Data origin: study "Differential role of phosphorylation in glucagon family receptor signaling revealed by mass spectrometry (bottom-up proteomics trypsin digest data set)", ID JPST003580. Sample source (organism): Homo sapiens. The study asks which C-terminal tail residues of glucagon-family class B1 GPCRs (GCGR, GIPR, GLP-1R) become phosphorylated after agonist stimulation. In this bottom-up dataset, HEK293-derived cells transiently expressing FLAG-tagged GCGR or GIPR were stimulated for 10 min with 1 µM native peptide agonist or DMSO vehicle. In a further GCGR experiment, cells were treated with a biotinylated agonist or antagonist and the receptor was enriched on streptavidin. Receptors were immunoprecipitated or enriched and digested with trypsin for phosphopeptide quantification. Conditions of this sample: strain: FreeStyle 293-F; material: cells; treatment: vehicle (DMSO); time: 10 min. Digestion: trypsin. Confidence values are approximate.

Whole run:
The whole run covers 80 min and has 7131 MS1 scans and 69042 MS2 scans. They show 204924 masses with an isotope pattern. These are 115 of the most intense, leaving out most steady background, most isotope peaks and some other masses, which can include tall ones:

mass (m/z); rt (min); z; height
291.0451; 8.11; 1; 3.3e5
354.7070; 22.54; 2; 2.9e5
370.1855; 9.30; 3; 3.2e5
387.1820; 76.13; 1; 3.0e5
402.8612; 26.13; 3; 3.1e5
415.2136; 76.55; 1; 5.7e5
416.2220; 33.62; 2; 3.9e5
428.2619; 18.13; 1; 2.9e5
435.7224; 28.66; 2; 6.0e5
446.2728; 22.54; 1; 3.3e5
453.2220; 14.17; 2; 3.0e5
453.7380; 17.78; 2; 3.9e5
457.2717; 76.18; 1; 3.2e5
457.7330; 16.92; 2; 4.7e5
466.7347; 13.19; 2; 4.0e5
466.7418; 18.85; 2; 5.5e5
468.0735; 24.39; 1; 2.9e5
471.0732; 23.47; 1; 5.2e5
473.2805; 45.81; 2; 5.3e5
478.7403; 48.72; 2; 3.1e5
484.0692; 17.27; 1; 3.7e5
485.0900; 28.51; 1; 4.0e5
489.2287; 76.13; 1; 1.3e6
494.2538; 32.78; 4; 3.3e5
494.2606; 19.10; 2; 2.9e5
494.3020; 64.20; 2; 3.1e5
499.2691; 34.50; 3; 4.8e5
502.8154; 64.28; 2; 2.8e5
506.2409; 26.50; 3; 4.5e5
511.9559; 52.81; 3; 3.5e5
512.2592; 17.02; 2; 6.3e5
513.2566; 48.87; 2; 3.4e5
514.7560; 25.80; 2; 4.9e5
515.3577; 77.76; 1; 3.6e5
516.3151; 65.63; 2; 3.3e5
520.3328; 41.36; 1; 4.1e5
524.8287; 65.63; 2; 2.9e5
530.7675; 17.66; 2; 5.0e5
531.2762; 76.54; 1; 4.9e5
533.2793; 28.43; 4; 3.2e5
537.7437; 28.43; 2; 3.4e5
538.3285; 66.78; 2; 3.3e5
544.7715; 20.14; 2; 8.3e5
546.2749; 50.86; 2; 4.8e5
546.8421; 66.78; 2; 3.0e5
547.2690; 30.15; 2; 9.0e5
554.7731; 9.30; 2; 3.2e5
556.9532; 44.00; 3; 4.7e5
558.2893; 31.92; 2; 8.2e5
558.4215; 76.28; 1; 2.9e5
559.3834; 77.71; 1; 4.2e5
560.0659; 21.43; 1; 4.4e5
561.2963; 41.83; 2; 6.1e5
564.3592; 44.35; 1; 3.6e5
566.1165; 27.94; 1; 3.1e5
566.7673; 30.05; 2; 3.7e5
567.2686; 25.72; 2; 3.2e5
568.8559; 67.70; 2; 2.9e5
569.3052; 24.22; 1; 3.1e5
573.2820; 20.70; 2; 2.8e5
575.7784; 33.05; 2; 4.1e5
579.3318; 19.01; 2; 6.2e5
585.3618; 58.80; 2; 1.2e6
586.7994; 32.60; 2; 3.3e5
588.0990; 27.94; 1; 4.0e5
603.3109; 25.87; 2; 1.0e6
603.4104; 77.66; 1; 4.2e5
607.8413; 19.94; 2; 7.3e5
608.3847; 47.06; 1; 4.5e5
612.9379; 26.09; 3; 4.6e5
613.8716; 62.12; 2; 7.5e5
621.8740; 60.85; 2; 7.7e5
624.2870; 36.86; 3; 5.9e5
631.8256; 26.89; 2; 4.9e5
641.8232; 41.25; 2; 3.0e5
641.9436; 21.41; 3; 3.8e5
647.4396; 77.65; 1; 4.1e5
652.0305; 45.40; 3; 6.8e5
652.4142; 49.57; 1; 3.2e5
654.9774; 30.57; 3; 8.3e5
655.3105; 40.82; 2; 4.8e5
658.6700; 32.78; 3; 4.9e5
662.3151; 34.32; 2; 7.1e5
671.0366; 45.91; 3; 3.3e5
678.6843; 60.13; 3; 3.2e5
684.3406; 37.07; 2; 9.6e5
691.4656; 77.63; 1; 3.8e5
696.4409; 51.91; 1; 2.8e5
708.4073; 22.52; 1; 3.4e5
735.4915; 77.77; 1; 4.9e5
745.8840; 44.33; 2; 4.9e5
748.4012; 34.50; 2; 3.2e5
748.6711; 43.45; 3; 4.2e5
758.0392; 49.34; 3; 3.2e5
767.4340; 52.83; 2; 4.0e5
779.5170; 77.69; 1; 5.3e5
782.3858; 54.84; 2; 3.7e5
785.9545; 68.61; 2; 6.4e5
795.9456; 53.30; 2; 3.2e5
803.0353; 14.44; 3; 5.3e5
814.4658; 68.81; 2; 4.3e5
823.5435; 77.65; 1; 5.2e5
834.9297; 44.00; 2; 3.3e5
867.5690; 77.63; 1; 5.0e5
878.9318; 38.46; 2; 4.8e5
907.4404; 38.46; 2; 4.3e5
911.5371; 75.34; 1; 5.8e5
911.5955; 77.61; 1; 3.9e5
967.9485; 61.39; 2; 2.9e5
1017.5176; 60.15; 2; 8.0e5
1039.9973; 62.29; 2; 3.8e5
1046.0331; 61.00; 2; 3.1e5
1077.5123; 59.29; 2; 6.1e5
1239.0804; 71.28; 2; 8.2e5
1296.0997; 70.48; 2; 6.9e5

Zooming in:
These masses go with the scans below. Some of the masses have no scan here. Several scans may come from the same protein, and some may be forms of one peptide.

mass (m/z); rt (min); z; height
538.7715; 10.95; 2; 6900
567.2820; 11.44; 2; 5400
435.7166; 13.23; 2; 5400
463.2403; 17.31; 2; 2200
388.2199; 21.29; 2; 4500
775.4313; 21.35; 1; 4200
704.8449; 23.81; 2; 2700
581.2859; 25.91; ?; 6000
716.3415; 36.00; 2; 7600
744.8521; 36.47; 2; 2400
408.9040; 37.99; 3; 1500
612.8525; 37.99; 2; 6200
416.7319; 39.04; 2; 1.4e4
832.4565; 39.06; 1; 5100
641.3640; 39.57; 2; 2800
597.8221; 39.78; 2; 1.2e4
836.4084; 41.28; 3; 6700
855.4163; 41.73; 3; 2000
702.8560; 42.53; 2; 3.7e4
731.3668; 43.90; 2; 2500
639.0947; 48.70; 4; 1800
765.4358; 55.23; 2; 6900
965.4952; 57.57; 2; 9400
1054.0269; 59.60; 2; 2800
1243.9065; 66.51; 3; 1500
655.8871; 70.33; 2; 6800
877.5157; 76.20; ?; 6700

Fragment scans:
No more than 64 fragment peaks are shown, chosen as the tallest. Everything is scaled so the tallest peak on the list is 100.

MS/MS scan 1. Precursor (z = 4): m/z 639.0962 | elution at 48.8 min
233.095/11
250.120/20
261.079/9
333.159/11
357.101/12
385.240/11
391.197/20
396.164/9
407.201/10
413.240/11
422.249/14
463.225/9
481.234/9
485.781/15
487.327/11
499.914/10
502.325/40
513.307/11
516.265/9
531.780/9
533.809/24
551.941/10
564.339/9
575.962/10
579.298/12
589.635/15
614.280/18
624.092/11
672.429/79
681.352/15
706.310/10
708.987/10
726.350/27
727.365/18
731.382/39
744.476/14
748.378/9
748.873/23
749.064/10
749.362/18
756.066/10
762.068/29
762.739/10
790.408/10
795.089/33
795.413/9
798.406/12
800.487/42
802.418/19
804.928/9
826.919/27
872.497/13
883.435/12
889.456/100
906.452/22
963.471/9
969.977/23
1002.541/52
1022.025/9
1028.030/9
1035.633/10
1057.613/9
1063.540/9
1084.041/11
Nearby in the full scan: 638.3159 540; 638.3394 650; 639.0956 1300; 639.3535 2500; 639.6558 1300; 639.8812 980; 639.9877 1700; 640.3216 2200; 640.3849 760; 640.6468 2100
Peaks accounted for:
502.325 y4
672.429 y6
800.487 y8
1057.613 y11
762.068 y21^3+
795.089 y22^3+
513.307 b4
748.873 b12^2+
798.406 b13^2+
826.919 b14^2+
969.977 b18^2+
413.240 int(GLLE)
Candidate: (cam)-IVSRPEELREDDVGTGAGLLEIK
Reliability: 0.25

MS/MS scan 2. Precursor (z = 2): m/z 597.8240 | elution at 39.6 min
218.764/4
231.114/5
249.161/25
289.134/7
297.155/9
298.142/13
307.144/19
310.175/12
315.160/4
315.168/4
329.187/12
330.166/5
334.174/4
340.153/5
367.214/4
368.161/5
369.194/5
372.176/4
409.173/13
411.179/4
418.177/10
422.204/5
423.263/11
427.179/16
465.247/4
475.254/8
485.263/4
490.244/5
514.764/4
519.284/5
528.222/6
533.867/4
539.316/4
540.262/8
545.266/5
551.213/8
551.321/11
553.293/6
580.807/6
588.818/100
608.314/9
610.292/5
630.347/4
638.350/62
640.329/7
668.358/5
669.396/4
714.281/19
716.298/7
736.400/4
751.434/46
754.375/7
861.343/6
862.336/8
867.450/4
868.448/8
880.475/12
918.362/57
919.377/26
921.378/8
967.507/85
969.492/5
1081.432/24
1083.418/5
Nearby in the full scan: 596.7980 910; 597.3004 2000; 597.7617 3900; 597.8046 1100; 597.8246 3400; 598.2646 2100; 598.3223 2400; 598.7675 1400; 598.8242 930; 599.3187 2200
Peaks accounted for:
310.175 y2
423.263 y3
551.321 y4
638.350 y5
751.434 y6
880.475 y7
967.507 y8
315.168 b3
367.214 y6-H2O^2+
475.254 y8-H2O^2+
297.155 b3-H2O
298.142 b3-NH3
427.179 b4-NH3
540.262 b5-NH3
754.375 b7-H2O
867.450 b8-H2O
868.448 b8-NH3
588.818 p-H2O^2+
330.166 int(SEL)
Candidate: QVSELSQLYK
Reliability: 0.99
Apparently also in the isolation window: IYGFYDEC(cam)K (2+), giving y2 307.144, b3 334.174, y4 551.213, y5 714.281, y6 861.343, y7 918.362, y8 1081.432

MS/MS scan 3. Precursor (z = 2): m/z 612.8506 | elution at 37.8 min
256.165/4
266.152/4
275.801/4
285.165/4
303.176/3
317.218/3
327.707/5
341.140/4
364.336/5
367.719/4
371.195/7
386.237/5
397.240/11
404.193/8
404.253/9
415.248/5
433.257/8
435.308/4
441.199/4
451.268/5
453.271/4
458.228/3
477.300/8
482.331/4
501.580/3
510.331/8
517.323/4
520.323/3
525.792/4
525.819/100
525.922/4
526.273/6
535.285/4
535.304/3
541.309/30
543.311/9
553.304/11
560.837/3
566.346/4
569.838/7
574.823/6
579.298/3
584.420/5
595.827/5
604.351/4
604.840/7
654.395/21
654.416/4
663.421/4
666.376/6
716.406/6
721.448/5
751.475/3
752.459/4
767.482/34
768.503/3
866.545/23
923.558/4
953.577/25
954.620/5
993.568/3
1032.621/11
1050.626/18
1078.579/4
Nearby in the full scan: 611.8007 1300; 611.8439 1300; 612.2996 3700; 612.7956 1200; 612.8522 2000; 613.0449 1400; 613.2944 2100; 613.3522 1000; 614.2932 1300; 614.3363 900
Peaks accounted for:
317.218 y3
404.253 y4
541.309 y5
654.395 y6
767.482 y7
866.545 y8
953.577 y9
477.300 y9^2+
1050.626 y10
525.819 y10^2+
458.228 b5
1078.579 b11
386.237 y4-H2O
1032.621 y10-H2O
341.140 b4-H2O
553.304 b6-H2O
666.376 b7-H2O
371.195 int(SPSV)
451.268 int(LIHS)
510.331 int(PSVLI)
Candidate: SSPSVLIHSLGK
Reliability: 0.99

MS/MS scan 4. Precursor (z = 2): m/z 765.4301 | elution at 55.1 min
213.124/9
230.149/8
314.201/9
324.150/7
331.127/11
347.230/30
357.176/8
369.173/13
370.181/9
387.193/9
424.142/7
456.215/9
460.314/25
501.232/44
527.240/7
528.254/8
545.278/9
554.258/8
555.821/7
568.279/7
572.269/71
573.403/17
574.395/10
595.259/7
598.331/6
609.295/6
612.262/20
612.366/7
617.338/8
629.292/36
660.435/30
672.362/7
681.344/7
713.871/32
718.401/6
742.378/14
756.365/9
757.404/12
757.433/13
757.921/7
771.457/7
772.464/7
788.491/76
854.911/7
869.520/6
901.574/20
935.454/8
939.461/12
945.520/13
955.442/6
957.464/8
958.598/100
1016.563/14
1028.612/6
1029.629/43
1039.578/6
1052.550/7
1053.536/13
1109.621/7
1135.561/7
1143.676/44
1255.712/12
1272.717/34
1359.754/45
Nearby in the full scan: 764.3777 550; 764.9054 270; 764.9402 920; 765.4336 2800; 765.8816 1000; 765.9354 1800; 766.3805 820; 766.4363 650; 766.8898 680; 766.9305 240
Peaks accounted for:
347.230 y3
460.314 y4
573.403 y5
660.435 y6
788.491 y7
901.574 y8
958.598 y9
1029.629 y10
1143.676 y11
1272.717 y12
1359.754 y13
387.193 b3
501.232 b4
572.269 b5
629.292 b6
742.378 b7
957.464 b9
771.457 y7-NH3
554.258 b5-H2O
612.262 b6-NH3
939.461 b9-H2O
1052.550 b10-H2O
230.149 a2
331.127 int(SEN)
Candidate: (cam)-LSENAGIQSLLLSK
Reliability: 0.90

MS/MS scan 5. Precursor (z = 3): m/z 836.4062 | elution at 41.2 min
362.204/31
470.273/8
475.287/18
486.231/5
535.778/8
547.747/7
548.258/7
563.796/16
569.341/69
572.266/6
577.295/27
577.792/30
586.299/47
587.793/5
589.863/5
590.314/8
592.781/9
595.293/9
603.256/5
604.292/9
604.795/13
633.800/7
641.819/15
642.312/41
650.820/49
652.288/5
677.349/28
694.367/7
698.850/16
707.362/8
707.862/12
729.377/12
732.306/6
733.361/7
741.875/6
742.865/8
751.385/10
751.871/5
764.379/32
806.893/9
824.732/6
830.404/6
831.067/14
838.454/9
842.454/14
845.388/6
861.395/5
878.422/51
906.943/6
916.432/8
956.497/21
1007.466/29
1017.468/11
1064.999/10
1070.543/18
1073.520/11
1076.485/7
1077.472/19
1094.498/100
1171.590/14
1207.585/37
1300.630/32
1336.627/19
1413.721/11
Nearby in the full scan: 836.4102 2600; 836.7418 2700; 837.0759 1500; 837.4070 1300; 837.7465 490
Peaks accounted for:
362.204 y3
475.287 y4
590.314 y5
677.349 y6
764.379 y7
878.422 y8
1007.466 y9
1094.498 y10
547.747 y10^2+
1207.585 y11
604.292 y11^2+
1336.627 y12
470.273 b4
569.341 b5
729.377 b6
842.454 b7
956.497 b8
1070.543 b9
535.778 b9^2+
1171.590 b10
586.299 b10^2+
1300.630 b11
650.820 b11^2+
1413.721 b12
707.362 b12^2+
1073.520 b19^2+
861.395 y8-NH3
1076.485 y10-H2O
1077.472 y10-NH3
595.293 y11-H2O^2+
577.295 b10-H2O^2+
577.792 b10-NH3^2+
641.819 b11-H2O^2+
642.312 b11-NH3^2+
698.850 b12-NH3^2+
741.875 b13-H2O^2+
806.893 b14-NH3^2+
906.943 b16-H2O^2+
1064.999 b19-NH3^2+
830.404 p-H2O^3+
604.795 y11^2+ 13C
707.862 b12^2+ 13C
Candidate: RAELVC(cam)LNNTEISENSSDLSQK
Reliability: 0.99

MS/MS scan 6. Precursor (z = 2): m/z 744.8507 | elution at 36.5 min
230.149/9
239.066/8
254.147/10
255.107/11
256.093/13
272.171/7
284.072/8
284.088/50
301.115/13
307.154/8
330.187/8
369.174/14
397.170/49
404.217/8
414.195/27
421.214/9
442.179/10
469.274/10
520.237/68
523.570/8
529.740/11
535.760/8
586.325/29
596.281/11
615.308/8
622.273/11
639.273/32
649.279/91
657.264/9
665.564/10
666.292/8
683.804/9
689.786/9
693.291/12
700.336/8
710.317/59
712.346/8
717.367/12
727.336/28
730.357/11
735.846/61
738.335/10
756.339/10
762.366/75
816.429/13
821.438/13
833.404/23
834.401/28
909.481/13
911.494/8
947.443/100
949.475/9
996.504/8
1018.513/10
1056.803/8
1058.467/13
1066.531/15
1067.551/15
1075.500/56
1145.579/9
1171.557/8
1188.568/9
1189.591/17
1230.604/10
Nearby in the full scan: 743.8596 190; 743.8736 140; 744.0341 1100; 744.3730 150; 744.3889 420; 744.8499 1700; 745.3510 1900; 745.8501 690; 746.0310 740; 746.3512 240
Peaks accounted for:
520.237 y4
649.279 y5
762.366 y6
833.404 y7
947.443 y8
1075.500 y9
1188.568 y10
301.115 b2
414.195 b3
727.336 b6
1058.467 y9-NH3
529.740 y9-NH3^2+
1171.557 y10-NH3
284.088 b2-NH3
397.170 b3-NH3
639.273 b5-NH3
710.317 b6-NH3
735.846 p-H2O^2+
Candidate: (cam)-QDLQNALEESER
Reliability: 0.55
Other possibilities: QD(cam)LQNALEESER (0.15)
Too few site-determining ions to place the modification firmly.

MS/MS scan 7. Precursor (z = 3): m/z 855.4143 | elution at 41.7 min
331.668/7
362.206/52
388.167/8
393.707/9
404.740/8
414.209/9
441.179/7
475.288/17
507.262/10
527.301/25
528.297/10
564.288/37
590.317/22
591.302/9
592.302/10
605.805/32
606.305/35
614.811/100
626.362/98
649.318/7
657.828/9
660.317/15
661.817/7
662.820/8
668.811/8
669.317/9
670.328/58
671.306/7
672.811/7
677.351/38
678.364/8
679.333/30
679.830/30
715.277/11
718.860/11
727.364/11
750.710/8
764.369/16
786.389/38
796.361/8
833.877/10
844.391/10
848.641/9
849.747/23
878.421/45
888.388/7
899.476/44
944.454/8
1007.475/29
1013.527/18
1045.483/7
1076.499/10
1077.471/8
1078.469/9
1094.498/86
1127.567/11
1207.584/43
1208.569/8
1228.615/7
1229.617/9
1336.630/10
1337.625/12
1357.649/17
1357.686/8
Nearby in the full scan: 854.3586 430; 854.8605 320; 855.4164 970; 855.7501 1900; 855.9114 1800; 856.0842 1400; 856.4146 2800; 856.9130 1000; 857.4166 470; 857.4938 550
Peaks accounted for:
362.206 y3
475.288 y4
590.317 y5
677.351 y6
764.369 y7
878.421 y8
1007.475 y9
1094.498 y10
1207.584 y11
1336.630 y12
668.811 y12^2+
414.209 b3
527.301 b4
626.362 b5
786.389 b6
393.707 b6^2+
899.476 b7
1013.527 b8
507.262 b8^2+
1127.567 b9
564.288 b9^2+
1228.615 b10
614.811 b10^2+
1357.649 b11
679.333 b11^2+
944.454 b16^2+
1045.483 b18^2+
660.317 y6-NH3
1076.499 y10-H2O
1077.471 y10-NH3
605.805 b10-H2O^2+
606.305 b10-NH3^2+
670.328 b11-H2O^2+
727.364 b12-NH3^2+
849.747 p-NH3^3+
388.167 int(C(cam)LN)
669.317 y12^2+ 13C
679.830 b11^2+ 13C
1078.469 y10-NH3 13C
1229.617 b10 13C
1337.625 y12 13C
Candidate: (cam)-RAELVC(cam)LNNTEISENSSDLSQK
Reliability: 0.45
Other possibilities: RAE(cam)LVC(cam)LNNTEISENSSDLSQK (0.15)
Too few site-determining ions to place the modification firmly.

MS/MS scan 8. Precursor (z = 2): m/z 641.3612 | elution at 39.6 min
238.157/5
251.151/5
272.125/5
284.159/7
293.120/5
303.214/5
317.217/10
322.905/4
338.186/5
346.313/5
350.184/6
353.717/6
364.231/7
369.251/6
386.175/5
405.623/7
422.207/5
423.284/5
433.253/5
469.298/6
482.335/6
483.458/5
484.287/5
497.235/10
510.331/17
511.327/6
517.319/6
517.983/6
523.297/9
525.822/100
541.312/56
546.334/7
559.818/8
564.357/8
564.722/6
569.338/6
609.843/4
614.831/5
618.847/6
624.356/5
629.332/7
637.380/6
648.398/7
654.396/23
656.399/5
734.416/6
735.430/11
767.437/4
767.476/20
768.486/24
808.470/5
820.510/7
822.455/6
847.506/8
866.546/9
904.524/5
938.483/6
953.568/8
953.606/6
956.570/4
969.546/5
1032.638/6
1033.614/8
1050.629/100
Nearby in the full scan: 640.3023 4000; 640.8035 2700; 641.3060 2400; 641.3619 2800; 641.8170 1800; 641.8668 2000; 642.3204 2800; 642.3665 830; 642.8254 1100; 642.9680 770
Against scan 3, this peptide measures about 57.02 Da heavier. Shared peaks include that scan's y3, y5, y6, y7, y8, y9, y10 and y10^2+.
Peaks accounted for:
317.217 y3
541.312 y5
654.396 y6
767.476 y7
866.546 y8
953.568 y9
1050.629 y10
525.822 y10^2+
569.338 y11^2+
523.297 y5-H2O
1032.638 y10-H2O
1033.614 y10-NH3
497.235 b5-H2O
251.151 int(IH)
272.125 int(SPS)
284.159 int(PSV)
510.331 int(PSVLI)
Candidate: (cam)-SSPSVLIHSLGK
Reliability: 0.85

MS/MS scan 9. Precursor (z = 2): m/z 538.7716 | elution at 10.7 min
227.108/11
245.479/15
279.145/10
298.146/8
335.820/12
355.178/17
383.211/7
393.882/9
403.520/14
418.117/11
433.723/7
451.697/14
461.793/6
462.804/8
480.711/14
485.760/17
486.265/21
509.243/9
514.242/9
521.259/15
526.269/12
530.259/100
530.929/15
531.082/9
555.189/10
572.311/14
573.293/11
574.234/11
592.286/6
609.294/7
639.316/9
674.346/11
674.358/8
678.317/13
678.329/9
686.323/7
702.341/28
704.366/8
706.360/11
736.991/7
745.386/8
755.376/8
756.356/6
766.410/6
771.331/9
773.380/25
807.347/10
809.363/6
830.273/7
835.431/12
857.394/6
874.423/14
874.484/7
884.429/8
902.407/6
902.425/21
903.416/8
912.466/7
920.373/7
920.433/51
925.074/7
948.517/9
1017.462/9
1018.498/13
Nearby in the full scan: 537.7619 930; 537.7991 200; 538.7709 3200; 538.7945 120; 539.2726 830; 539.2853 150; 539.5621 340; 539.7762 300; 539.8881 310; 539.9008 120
Peaks accounted for:
678.317 y6
807.347 y7
920.433 y8
486.265 b4
573.293 b5
702.341 b6
773.380 b7
902.425 b8
903.416 y8-NH3
755.376 b7-H2O
756.356 b7-NH3
674.346 a6
745.386 a7
874.423 a8
530.259 p-NH3^2+
Candidate: RLESSEAER
Reliability: 0.99

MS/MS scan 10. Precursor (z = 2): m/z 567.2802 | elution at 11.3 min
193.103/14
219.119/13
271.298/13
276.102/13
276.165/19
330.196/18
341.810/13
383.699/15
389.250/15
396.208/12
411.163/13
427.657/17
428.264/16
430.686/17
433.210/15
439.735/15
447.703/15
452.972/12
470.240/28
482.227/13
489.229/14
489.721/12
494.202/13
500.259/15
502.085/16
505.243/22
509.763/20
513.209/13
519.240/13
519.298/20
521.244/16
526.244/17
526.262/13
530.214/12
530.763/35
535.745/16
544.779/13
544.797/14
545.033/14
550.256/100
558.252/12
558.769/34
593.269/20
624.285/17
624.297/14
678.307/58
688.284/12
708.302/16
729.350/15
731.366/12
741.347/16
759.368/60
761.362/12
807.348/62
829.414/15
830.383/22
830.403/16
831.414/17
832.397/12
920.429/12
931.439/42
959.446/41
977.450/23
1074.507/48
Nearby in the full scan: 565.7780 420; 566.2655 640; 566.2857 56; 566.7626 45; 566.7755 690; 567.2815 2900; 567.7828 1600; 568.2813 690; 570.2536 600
Compared with scan 9, this peptide measures about 57.02 Da heavier. Shared peaks include scan 9's y6, y7 and y8. Shifted by that mass: scan 9's b6 to 759.368, b7 to 830.403, b8 to 959.446.
Peaks accounted for:
678.307 y6
807.348 y7
920.429 y8
759.368 b6
830.403 b7
959.446 b8
526.262 b4-NH3
741.347 b6-H2O
428.264 a3
731.366 a6
558.769 p-NH3^2+
Candidate: (cam)-RLESSEAER
Reliability: 0.50

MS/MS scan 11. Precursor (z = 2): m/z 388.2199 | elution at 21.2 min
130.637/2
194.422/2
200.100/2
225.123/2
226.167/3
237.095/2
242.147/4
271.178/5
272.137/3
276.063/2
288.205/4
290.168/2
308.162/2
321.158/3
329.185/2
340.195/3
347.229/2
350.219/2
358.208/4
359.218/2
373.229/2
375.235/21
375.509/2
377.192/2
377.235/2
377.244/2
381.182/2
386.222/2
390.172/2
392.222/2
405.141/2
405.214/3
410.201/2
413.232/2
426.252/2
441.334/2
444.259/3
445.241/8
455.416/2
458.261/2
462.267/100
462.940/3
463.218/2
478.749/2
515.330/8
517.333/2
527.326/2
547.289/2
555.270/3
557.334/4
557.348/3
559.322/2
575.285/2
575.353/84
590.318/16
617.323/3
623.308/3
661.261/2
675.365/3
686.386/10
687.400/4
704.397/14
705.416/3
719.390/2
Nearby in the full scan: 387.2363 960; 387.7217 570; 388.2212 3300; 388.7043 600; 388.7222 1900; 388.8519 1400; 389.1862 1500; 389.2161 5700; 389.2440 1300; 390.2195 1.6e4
Peaks accounted for:
288.205 y2
375.235 y3
462.267 y4
575.353 y5
704.397 y6
271.178 y2-NH3
358.208 y3-NH3
444.259 y4-H2O
445.241 y4-NH3
557.334 y5-H2O
686.386 y6-H2O
Candidate: AEISSIR
Reliability: 0.99

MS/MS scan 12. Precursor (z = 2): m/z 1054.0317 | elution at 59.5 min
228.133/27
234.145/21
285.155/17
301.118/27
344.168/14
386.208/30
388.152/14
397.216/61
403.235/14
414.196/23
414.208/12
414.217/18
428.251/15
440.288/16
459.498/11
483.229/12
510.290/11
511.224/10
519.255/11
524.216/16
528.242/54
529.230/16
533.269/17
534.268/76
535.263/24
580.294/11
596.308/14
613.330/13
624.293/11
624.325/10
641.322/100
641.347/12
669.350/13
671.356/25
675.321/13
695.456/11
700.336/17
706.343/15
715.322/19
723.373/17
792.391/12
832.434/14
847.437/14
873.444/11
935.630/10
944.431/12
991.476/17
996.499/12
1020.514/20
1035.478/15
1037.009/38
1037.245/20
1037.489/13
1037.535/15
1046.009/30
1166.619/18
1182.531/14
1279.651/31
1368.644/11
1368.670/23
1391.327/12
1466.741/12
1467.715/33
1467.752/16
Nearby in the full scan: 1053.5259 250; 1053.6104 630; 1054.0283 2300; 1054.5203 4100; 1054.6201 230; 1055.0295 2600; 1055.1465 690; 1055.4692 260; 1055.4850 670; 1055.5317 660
Peaks accounted for:
234.145 y2
397.216 y3
534.268 y4
832.434 y7
1466.741 y13
847.437 y15^2+
301.118 b3
414.196 b4
528.242 b5
641.322 b6
1035.478 y9-NH3
675.321 y12-H2O^2+
511.224 b5-NH3
624.293 b6-NH3
723.373 b7-NH3
1037.535 b10-H2O
613.330 a6
414.217 int(LHY)
440.288 int(LNLV)
1467.752 y13 13C
Candidate: (cam)-GADLNLVDSLGYNALHYSK
Reliability: 0.35

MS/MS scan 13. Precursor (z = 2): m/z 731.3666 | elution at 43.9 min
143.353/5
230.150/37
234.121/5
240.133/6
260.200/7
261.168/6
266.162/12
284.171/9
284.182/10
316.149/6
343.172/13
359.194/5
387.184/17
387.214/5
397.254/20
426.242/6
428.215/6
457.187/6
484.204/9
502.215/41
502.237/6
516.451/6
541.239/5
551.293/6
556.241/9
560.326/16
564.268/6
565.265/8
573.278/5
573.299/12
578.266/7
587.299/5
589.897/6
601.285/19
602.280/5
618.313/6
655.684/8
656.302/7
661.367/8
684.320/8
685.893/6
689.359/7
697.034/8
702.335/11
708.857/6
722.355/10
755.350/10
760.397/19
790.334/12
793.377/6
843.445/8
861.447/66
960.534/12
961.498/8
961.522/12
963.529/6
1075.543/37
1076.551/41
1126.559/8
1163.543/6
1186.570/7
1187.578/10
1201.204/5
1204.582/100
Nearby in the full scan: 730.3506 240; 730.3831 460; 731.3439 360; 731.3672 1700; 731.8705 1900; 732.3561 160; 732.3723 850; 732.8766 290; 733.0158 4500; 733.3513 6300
Peaks accounted for:
284.171 y2
397.254 y3
560.326 y4
689.359 y5
760.397 y6
861.447 y7
960.534 y8
1075.543 y9
1204.582 y10
387.184 b3
502.215 b4
601.285 b5
702.335 b6
266.162 y2-H2O
843.445 y7-H2O
1186.570 y10-H2O
1187.578 y10-NH3
240.133 b2-H2O
484.204 b4-H2O
684.320 b6-H2O
755.350 b7-H2O
230.150 a2
359.194 a3
722.355 p-H2O^2+
316.149 int(DVT)
1076.551 y9 13C
Candidate: (cam)-SLEDVTAEYIHK
Reliability: 0.75

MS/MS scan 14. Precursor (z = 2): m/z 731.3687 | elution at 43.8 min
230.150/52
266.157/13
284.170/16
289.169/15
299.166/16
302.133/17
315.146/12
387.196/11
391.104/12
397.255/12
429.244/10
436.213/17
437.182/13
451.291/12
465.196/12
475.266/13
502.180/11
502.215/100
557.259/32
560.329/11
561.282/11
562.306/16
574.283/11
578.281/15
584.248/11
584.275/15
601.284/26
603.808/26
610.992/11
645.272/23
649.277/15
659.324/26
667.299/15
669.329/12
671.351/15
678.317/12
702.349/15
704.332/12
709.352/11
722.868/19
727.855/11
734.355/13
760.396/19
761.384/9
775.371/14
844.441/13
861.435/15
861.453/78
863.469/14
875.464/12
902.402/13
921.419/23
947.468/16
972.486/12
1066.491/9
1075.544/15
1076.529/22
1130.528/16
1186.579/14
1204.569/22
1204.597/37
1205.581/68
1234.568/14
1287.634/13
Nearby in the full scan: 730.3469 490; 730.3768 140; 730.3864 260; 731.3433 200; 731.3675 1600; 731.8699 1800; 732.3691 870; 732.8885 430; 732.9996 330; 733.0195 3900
Peaks accounted for:
284.170 y2
397.255 y3
560.329 y4
760.396 y6
861.453 y7
1075.544 y9
1204.597 y10
502.215 b4
601.284 b5
902.402 b8
671.351 y5-H2O
1186.579 y10-H2O
230.150 a2
302.133 int(TAE)
465.196 int(TAEY)
Candidate: (cam)-SLEDVTAEYIHK
Reliability: 0.70

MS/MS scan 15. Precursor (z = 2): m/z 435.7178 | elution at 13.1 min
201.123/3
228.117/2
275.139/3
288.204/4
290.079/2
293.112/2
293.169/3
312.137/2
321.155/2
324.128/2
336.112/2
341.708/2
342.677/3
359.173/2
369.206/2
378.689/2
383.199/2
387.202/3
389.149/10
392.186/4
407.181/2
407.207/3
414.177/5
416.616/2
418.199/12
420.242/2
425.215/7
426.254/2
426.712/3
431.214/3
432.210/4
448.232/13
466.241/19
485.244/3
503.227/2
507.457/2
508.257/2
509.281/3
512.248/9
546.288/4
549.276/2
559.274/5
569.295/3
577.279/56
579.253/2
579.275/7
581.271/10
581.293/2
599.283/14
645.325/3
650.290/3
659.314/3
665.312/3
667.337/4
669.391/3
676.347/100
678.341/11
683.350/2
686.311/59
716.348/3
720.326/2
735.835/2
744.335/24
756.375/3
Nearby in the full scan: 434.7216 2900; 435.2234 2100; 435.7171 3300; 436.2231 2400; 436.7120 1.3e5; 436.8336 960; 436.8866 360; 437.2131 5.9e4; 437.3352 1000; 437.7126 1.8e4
Peaks accounted for:
288.204 y2
448.232 y3
577.279 y4
676.347 y5
407.207 y6^2+
659.314 y5-NH3
426.712 p-H2O^2+
389.149 int(VEC(cam))
Candidate: GHVEC(cam)LR
Reliability: 0.99
Apparently also in the isolation window: SVSSSSYR (2+), giving y3 425.215, y4 512.248, y5 599.283, y6 686.311

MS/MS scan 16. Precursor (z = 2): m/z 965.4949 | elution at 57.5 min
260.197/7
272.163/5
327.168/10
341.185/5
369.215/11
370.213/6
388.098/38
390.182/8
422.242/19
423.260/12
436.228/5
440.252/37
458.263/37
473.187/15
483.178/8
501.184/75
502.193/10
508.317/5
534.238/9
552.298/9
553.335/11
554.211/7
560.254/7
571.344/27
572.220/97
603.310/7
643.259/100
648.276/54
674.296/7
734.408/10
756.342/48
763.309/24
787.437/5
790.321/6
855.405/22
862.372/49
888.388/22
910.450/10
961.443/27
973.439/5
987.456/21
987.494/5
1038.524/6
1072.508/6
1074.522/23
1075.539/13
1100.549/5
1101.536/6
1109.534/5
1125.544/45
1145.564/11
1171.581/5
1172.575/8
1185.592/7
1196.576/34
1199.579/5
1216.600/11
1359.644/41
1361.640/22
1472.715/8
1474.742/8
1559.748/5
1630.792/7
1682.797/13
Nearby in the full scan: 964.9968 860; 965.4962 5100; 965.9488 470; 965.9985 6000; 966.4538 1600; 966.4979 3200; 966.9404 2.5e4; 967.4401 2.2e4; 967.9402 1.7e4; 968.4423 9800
Peaks accounted for:
260.197 y2
423.260 y3
552.298 y4
910.450 y7
1038.524 y8
1125.544 y9
1196.576 y10
1359.644 y11
1472.715 y12
1630.792 y14
458.263 b5
571.344 b6
734.408 b7
369.215 b4-H2O
440.252 b5-H2O
553.335 b6-H2O
787.437 b8-H2O
1361.640 b13-NH3
272.163 int(LSA)
Candidate: SVLSAIYASQTEQEYLK
Reliability: 0.99

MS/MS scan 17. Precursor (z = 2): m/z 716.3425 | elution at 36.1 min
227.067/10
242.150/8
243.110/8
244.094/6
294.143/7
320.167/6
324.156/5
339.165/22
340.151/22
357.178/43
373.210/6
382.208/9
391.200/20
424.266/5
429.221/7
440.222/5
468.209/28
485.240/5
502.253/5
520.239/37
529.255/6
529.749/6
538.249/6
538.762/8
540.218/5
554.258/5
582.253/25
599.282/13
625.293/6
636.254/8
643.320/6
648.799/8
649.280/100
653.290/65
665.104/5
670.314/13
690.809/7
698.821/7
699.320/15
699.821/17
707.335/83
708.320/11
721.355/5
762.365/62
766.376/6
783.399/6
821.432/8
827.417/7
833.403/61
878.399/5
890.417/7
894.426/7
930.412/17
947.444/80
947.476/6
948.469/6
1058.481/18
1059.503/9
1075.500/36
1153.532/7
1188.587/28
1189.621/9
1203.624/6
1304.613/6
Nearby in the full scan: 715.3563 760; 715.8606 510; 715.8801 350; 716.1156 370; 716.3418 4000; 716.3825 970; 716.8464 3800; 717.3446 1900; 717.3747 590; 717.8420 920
Peaks accounted for:
391.200 y3
520.239 y4
649.280 y5
762.365 y6
833.403 y7
947.444 y8
1075.500 y9
538.249 y9^2+
1188.587 y10
244.094 b2
357.178 b3
485.240 b4
599.282 b5
670.314 b6
783.399 b7
930.412 y8-NH3
1058.481 y9-NH3
529.255 y9-H2O^2+
529.749 y9-NH3^2+
227.067 b2-NH3
339.165 b3-H2O
340.151 b3-NH3
468.209 b4-NH3
582.253 b5-NH3
653.290 b6-NH3
766.376 b7-NH3
894.426 b8-H2O
707.335 p-H2O^2+
242.150 int(LQ)
243.110 int(QN)
Candidate: QDLQNALEESER
Reliability: 0.99

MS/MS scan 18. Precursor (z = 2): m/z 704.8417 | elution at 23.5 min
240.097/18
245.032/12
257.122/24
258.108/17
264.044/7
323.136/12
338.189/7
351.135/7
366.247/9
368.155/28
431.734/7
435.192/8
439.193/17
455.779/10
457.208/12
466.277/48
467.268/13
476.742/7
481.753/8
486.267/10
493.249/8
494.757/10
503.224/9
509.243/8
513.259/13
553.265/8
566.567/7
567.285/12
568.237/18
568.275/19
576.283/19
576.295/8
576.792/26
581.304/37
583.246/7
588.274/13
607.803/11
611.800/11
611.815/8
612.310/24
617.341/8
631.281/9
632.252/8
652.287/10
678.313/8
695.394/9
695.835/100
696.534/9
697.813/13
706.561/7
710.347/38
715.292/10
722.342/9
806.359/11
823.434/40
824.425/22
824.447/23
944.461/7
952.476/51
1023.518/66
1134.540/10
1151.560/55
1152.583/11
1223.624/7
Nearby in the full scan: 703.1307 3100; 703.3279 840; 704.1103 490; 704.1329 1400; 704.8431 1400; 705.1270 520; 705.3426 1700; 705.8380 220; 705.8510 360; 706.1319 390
Peaks accounted for:
466.277 y3
581.304 y4
710.347 y5
823.434 y6
952.476 y7
476.742 y7^2+
1023.518 y8
1151.560 y9
576.283 y9^2+
611.800 y10^2+
258.108 b2
457.208 b4
1134.540 y9-NH3
567.285 y9-H2O^2+
240.097 b2-H2O
368.155 b3-H2O
439.193 b4-H2O
568.237 b5-H2O
695.835 p-H2O^2+
Candidate: E(cam)AQAELEDYRK
Reliability: 0.40
Other possibilities: (cam)-EAQAELEDYRK (0.40)
Too few site-determining ions to place the modification firmly.

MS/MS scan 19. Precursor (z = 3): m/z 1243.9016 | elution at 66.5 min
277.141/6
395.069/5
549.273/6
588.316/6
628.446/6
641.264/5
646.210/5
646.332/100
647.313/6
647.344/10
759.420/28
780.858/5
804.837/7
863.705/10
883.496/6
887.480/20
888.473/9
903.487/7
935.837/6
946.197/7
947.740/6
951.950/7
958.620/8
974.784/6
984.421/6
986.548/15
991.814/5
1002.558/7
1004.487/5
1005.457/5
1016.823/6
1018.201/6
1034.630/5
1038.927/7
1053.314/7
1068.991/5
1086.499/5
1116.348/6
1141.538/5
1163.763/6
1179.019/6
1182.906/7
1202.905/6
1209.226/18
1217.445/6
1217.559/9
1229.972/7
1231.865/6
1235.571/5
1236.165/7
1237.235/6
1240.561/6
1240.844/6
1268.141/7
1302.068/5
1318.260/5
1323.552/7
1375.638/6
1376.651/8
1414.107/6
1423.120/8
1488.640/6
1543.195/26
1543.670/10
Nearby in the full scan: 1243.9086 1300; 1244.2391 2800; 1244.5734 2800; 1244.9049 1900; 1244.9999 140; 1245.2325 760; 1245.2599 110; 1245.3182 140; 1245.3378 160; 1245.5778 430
Peaks accounted for:
549.273 y4
646.332 y5
759.420 y6
887.480 y7
986.548 y8
1375.638 b11
1376.651 b11 13C
Candidate: LTHNC(cam)LNFDFIGTSTDESSDDLC(cam)TVQIPTSWR
Reliability: 0.60

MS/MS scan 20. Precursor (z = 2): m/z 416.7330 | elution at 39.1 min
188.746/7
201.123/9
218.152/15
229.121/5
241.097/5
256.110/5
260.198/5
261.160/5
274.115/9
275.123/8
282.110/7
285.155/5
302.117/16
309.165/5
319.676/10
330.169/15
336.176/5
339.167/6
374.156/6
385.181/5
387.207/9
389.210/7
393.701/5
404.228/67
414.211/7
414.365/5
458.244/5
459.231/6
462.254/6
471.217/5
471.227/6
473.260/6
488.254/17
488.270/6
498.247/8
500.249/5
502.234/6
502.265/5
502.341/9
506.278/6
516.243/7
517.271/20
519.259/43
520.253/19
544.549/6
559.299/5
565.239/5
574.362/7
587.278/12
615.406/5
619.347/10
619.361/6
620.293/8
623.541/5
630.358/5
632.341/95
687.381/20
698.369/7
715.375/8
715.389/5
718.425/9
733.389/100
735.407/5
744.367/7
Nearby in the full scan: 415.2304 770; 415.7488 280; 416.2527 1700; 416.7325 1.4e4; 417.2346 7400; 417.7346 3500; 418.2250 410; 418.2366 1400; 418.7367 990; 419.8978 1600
Peaks accounted for:
218.152 y2
404.228 y3
519.259 y4
632.341 y5
733.389 y6
201.123 b2
387.207 y3-NH3
502.234 y4-NH3
715.375 y6-H2O
229.121 int(LD)
302.117 int(DW)
330.169 int(TLD)
516.243 int(TLDW)
Candidate: VTLDWAK
Reliability: 0.85

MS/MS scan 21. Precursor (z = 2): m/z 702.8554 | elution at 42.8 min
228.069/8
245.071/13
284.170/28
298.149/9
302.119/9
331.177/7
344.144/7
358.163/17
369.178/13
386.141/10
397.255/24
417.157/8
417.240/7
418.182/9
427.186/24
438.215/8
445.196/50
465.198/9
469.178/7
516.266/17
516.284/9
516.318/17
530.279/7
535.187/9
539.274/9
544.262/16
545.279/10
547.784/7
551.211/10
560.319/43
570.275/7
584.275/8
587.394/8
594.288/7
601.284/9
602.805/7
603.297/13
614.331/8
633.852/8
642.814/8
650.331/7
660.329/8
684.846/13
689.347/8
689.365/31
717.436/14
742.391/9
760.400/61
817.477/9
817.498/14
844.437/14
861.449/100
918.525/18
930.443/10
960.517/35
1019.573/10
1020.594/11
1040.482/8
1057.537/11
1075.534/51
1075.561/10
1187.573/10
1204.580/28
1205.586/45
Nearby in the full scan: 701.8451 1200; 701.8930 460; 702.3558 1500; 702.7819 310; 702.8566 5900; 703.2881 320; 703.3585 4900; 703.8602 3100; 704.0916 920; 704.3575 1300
Peaks accounted for:
284.170 y2
397.255 y3
560.319 y4
689.365 y5
760.400 y6
861.449 y7
960.517 y8
1075.534 y9
1204.580 y10
602.805 y10^2+
445.196 b4
544.262 b5
742.391 y6-H2O
1057.537 y9-H2O
1187.573 y10-NH3
594.288 y10-NH3^2+
650.331 y11-H2O^2+
427.186 b4-H2O
516.266 a5
344.144 int(EDV)
358.163 int(LED)
465.198 int(TAEY)
Candidate: SLEDVTAEYIHK
Reliability: 0.99

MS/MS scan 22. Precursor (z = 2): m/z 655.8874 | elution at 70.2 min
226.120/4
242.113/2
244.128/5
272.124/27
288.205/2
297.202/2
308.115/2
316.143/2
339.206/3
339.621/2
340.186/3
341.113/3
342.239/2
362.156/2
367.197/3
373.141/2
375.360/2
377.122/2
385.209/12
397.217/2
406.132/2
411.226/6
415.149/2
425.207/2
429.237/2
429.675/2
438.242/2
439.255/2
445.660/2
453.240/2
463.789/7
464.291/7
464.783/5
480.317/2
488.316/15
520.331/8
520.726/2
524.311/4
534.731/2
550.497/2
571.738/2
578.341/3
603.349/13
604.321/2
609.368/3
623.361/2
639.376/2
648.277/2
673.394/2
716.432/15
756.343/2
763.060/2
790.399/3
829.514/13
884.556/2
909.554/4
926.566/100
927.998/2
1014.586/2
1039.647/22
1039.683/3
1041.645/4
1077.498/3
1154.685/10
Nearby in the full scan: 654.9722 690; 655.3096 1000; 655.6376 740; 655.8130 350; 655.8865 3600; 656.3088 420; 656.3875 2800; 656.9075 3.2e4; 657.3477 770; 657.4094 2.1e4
Peaks accounted for:
288.205 y2
488.316 y4
603.349 y5
716.432 y6
829.514 y7
926.566 y8
463.789 y8^2+
1039.647 y9
520.331 y9^2+
1154.685 y10
272.124 b2
385.209 b3
909.554 y8-NH3
367.197 b3-H2O
244.128 a2
429.237 int(LIDS)
439.255 int(DLPL)
639.376 int(PLIDSL)
464.291 y8^2+ 13C
Candidate: (cam)-VDLPLIDSLIR
Reliability: 0.85

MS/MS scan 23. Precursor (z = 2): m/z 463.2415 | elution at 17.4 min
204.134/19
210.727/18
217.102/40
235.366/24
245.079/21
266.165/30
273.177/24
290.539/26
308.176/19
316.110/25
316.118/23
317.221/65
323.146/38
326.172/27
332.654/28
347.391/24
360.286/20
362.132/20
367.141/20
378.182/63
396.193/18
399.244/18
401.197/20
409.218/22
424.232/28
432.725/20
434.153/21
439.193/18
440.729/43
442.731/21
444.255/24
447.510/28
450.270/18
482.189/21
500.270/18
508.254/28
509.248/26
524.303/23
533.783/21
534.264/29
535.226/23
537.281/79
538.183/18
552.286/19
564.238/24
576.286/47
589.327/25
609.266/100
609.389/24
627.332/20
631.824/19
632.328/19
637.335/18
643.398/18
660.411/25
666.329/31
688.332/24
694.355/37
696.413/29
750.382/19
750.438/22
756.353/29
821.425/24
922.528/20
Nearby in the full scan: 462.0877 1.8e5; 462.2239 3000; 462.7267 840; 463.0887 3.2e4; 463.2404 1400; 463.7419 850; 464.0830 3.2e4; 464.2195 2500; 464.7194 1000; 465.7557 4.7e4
Peaks accounted for: -
Candidate: not identified

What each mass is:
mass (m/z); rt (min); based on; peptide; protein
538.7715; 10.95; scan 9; RLESSEAER; RAI14
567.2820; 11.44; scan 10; (cam)-RLESSEAER (uncertain); RAI14, if the peptide is right
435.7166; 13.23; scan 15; GHVEC(cam)LR; RAI14
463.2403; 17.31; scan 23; unknown; -
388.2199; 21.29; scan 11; AEISSIR; RAI14 (or a close relative)
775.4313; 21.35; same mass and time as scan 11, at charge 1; AEISSIR; RAI14 (or a close relative)
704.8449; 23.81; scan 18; E(cam)AQAELEDYRK (site uncertain); RAI14
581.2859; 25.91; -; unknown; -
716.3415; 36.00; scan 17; QDLQNALEESER; RAI14
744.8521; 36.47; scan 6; (cam)-QDLQNALEESER (uncertain); RAI14, if the peptide is right
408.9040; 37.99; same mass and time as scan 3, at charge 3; SSPSVLIHSLGK; RAI14
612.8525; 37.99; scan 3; SSPSVLIHSLGK; RAI14
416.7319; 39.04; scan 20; VTLDWAK; -
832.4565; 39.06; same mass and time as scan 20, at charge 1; VTLDWAK; -
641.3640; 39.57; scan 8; (cam)-SSPSVLIHSLGK; RAI14
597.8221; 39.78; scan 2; QVSELSQLYK; RAI14
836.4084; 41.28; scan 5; RAELVC(cam)LNNTEISENSSDLSQK; RAI14
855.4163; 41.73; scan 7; (cam)-RAELVC(cam)LNNTEISENSSDLSQK (only a guess); RAI14, if the peptide is right
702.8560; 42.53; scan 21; SLEDVTAEYIHK; RAI14
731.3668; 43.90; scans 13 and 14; (cam)-SLEDVTAEYIHK (uncertain); RAI14, if the peptide is right
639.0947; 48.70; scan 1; (cam)-IVSRPEELREDDVGTGAGLLEIK (only a guess); CCT3, if the peptide is right
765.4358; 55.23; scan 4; (cam)-LSENAGIQSLLLSK; RAI14
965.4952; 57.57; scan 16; SVLSAIYASQTEQEYLK; SAAL1
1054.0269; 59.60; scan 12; (cam)-GADLNLVDSLGYNALHYSK (only a guess); RAI14, if the peptide is right
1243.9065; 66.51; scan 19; LTHNC(cam)LNFDFIGTSTDESSDDLC(cam)TVQIPTSWR (uncertain); XPO7, if the peptide is right
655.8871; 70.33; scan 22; (cam)-VDLPLIDSLIR; SAAL1
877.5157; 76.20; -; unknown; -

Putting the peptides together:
- Scans 2, 3, 4, 5, 8, 9, 11, 15, 17, 18 and 21: 10 peptides of Ankycorbin (RAI14, Q9P0K7). These scans cover residues 64-70, 227-240, 314-320, 411-422, 444-452, 463-484, 537-548, 644-664 and 667-678 of its 980 residues. 1 of the peptides could also come from a close relative. Scans 6, 7, 10, 12, 13 and 14 may belong here too.
- Scans 16 and 22: 2 peptides of Protein SAAL1 (SAAL1, Q96ER3). These scans cover residues 328-344 and 348-358 of its 474 residues.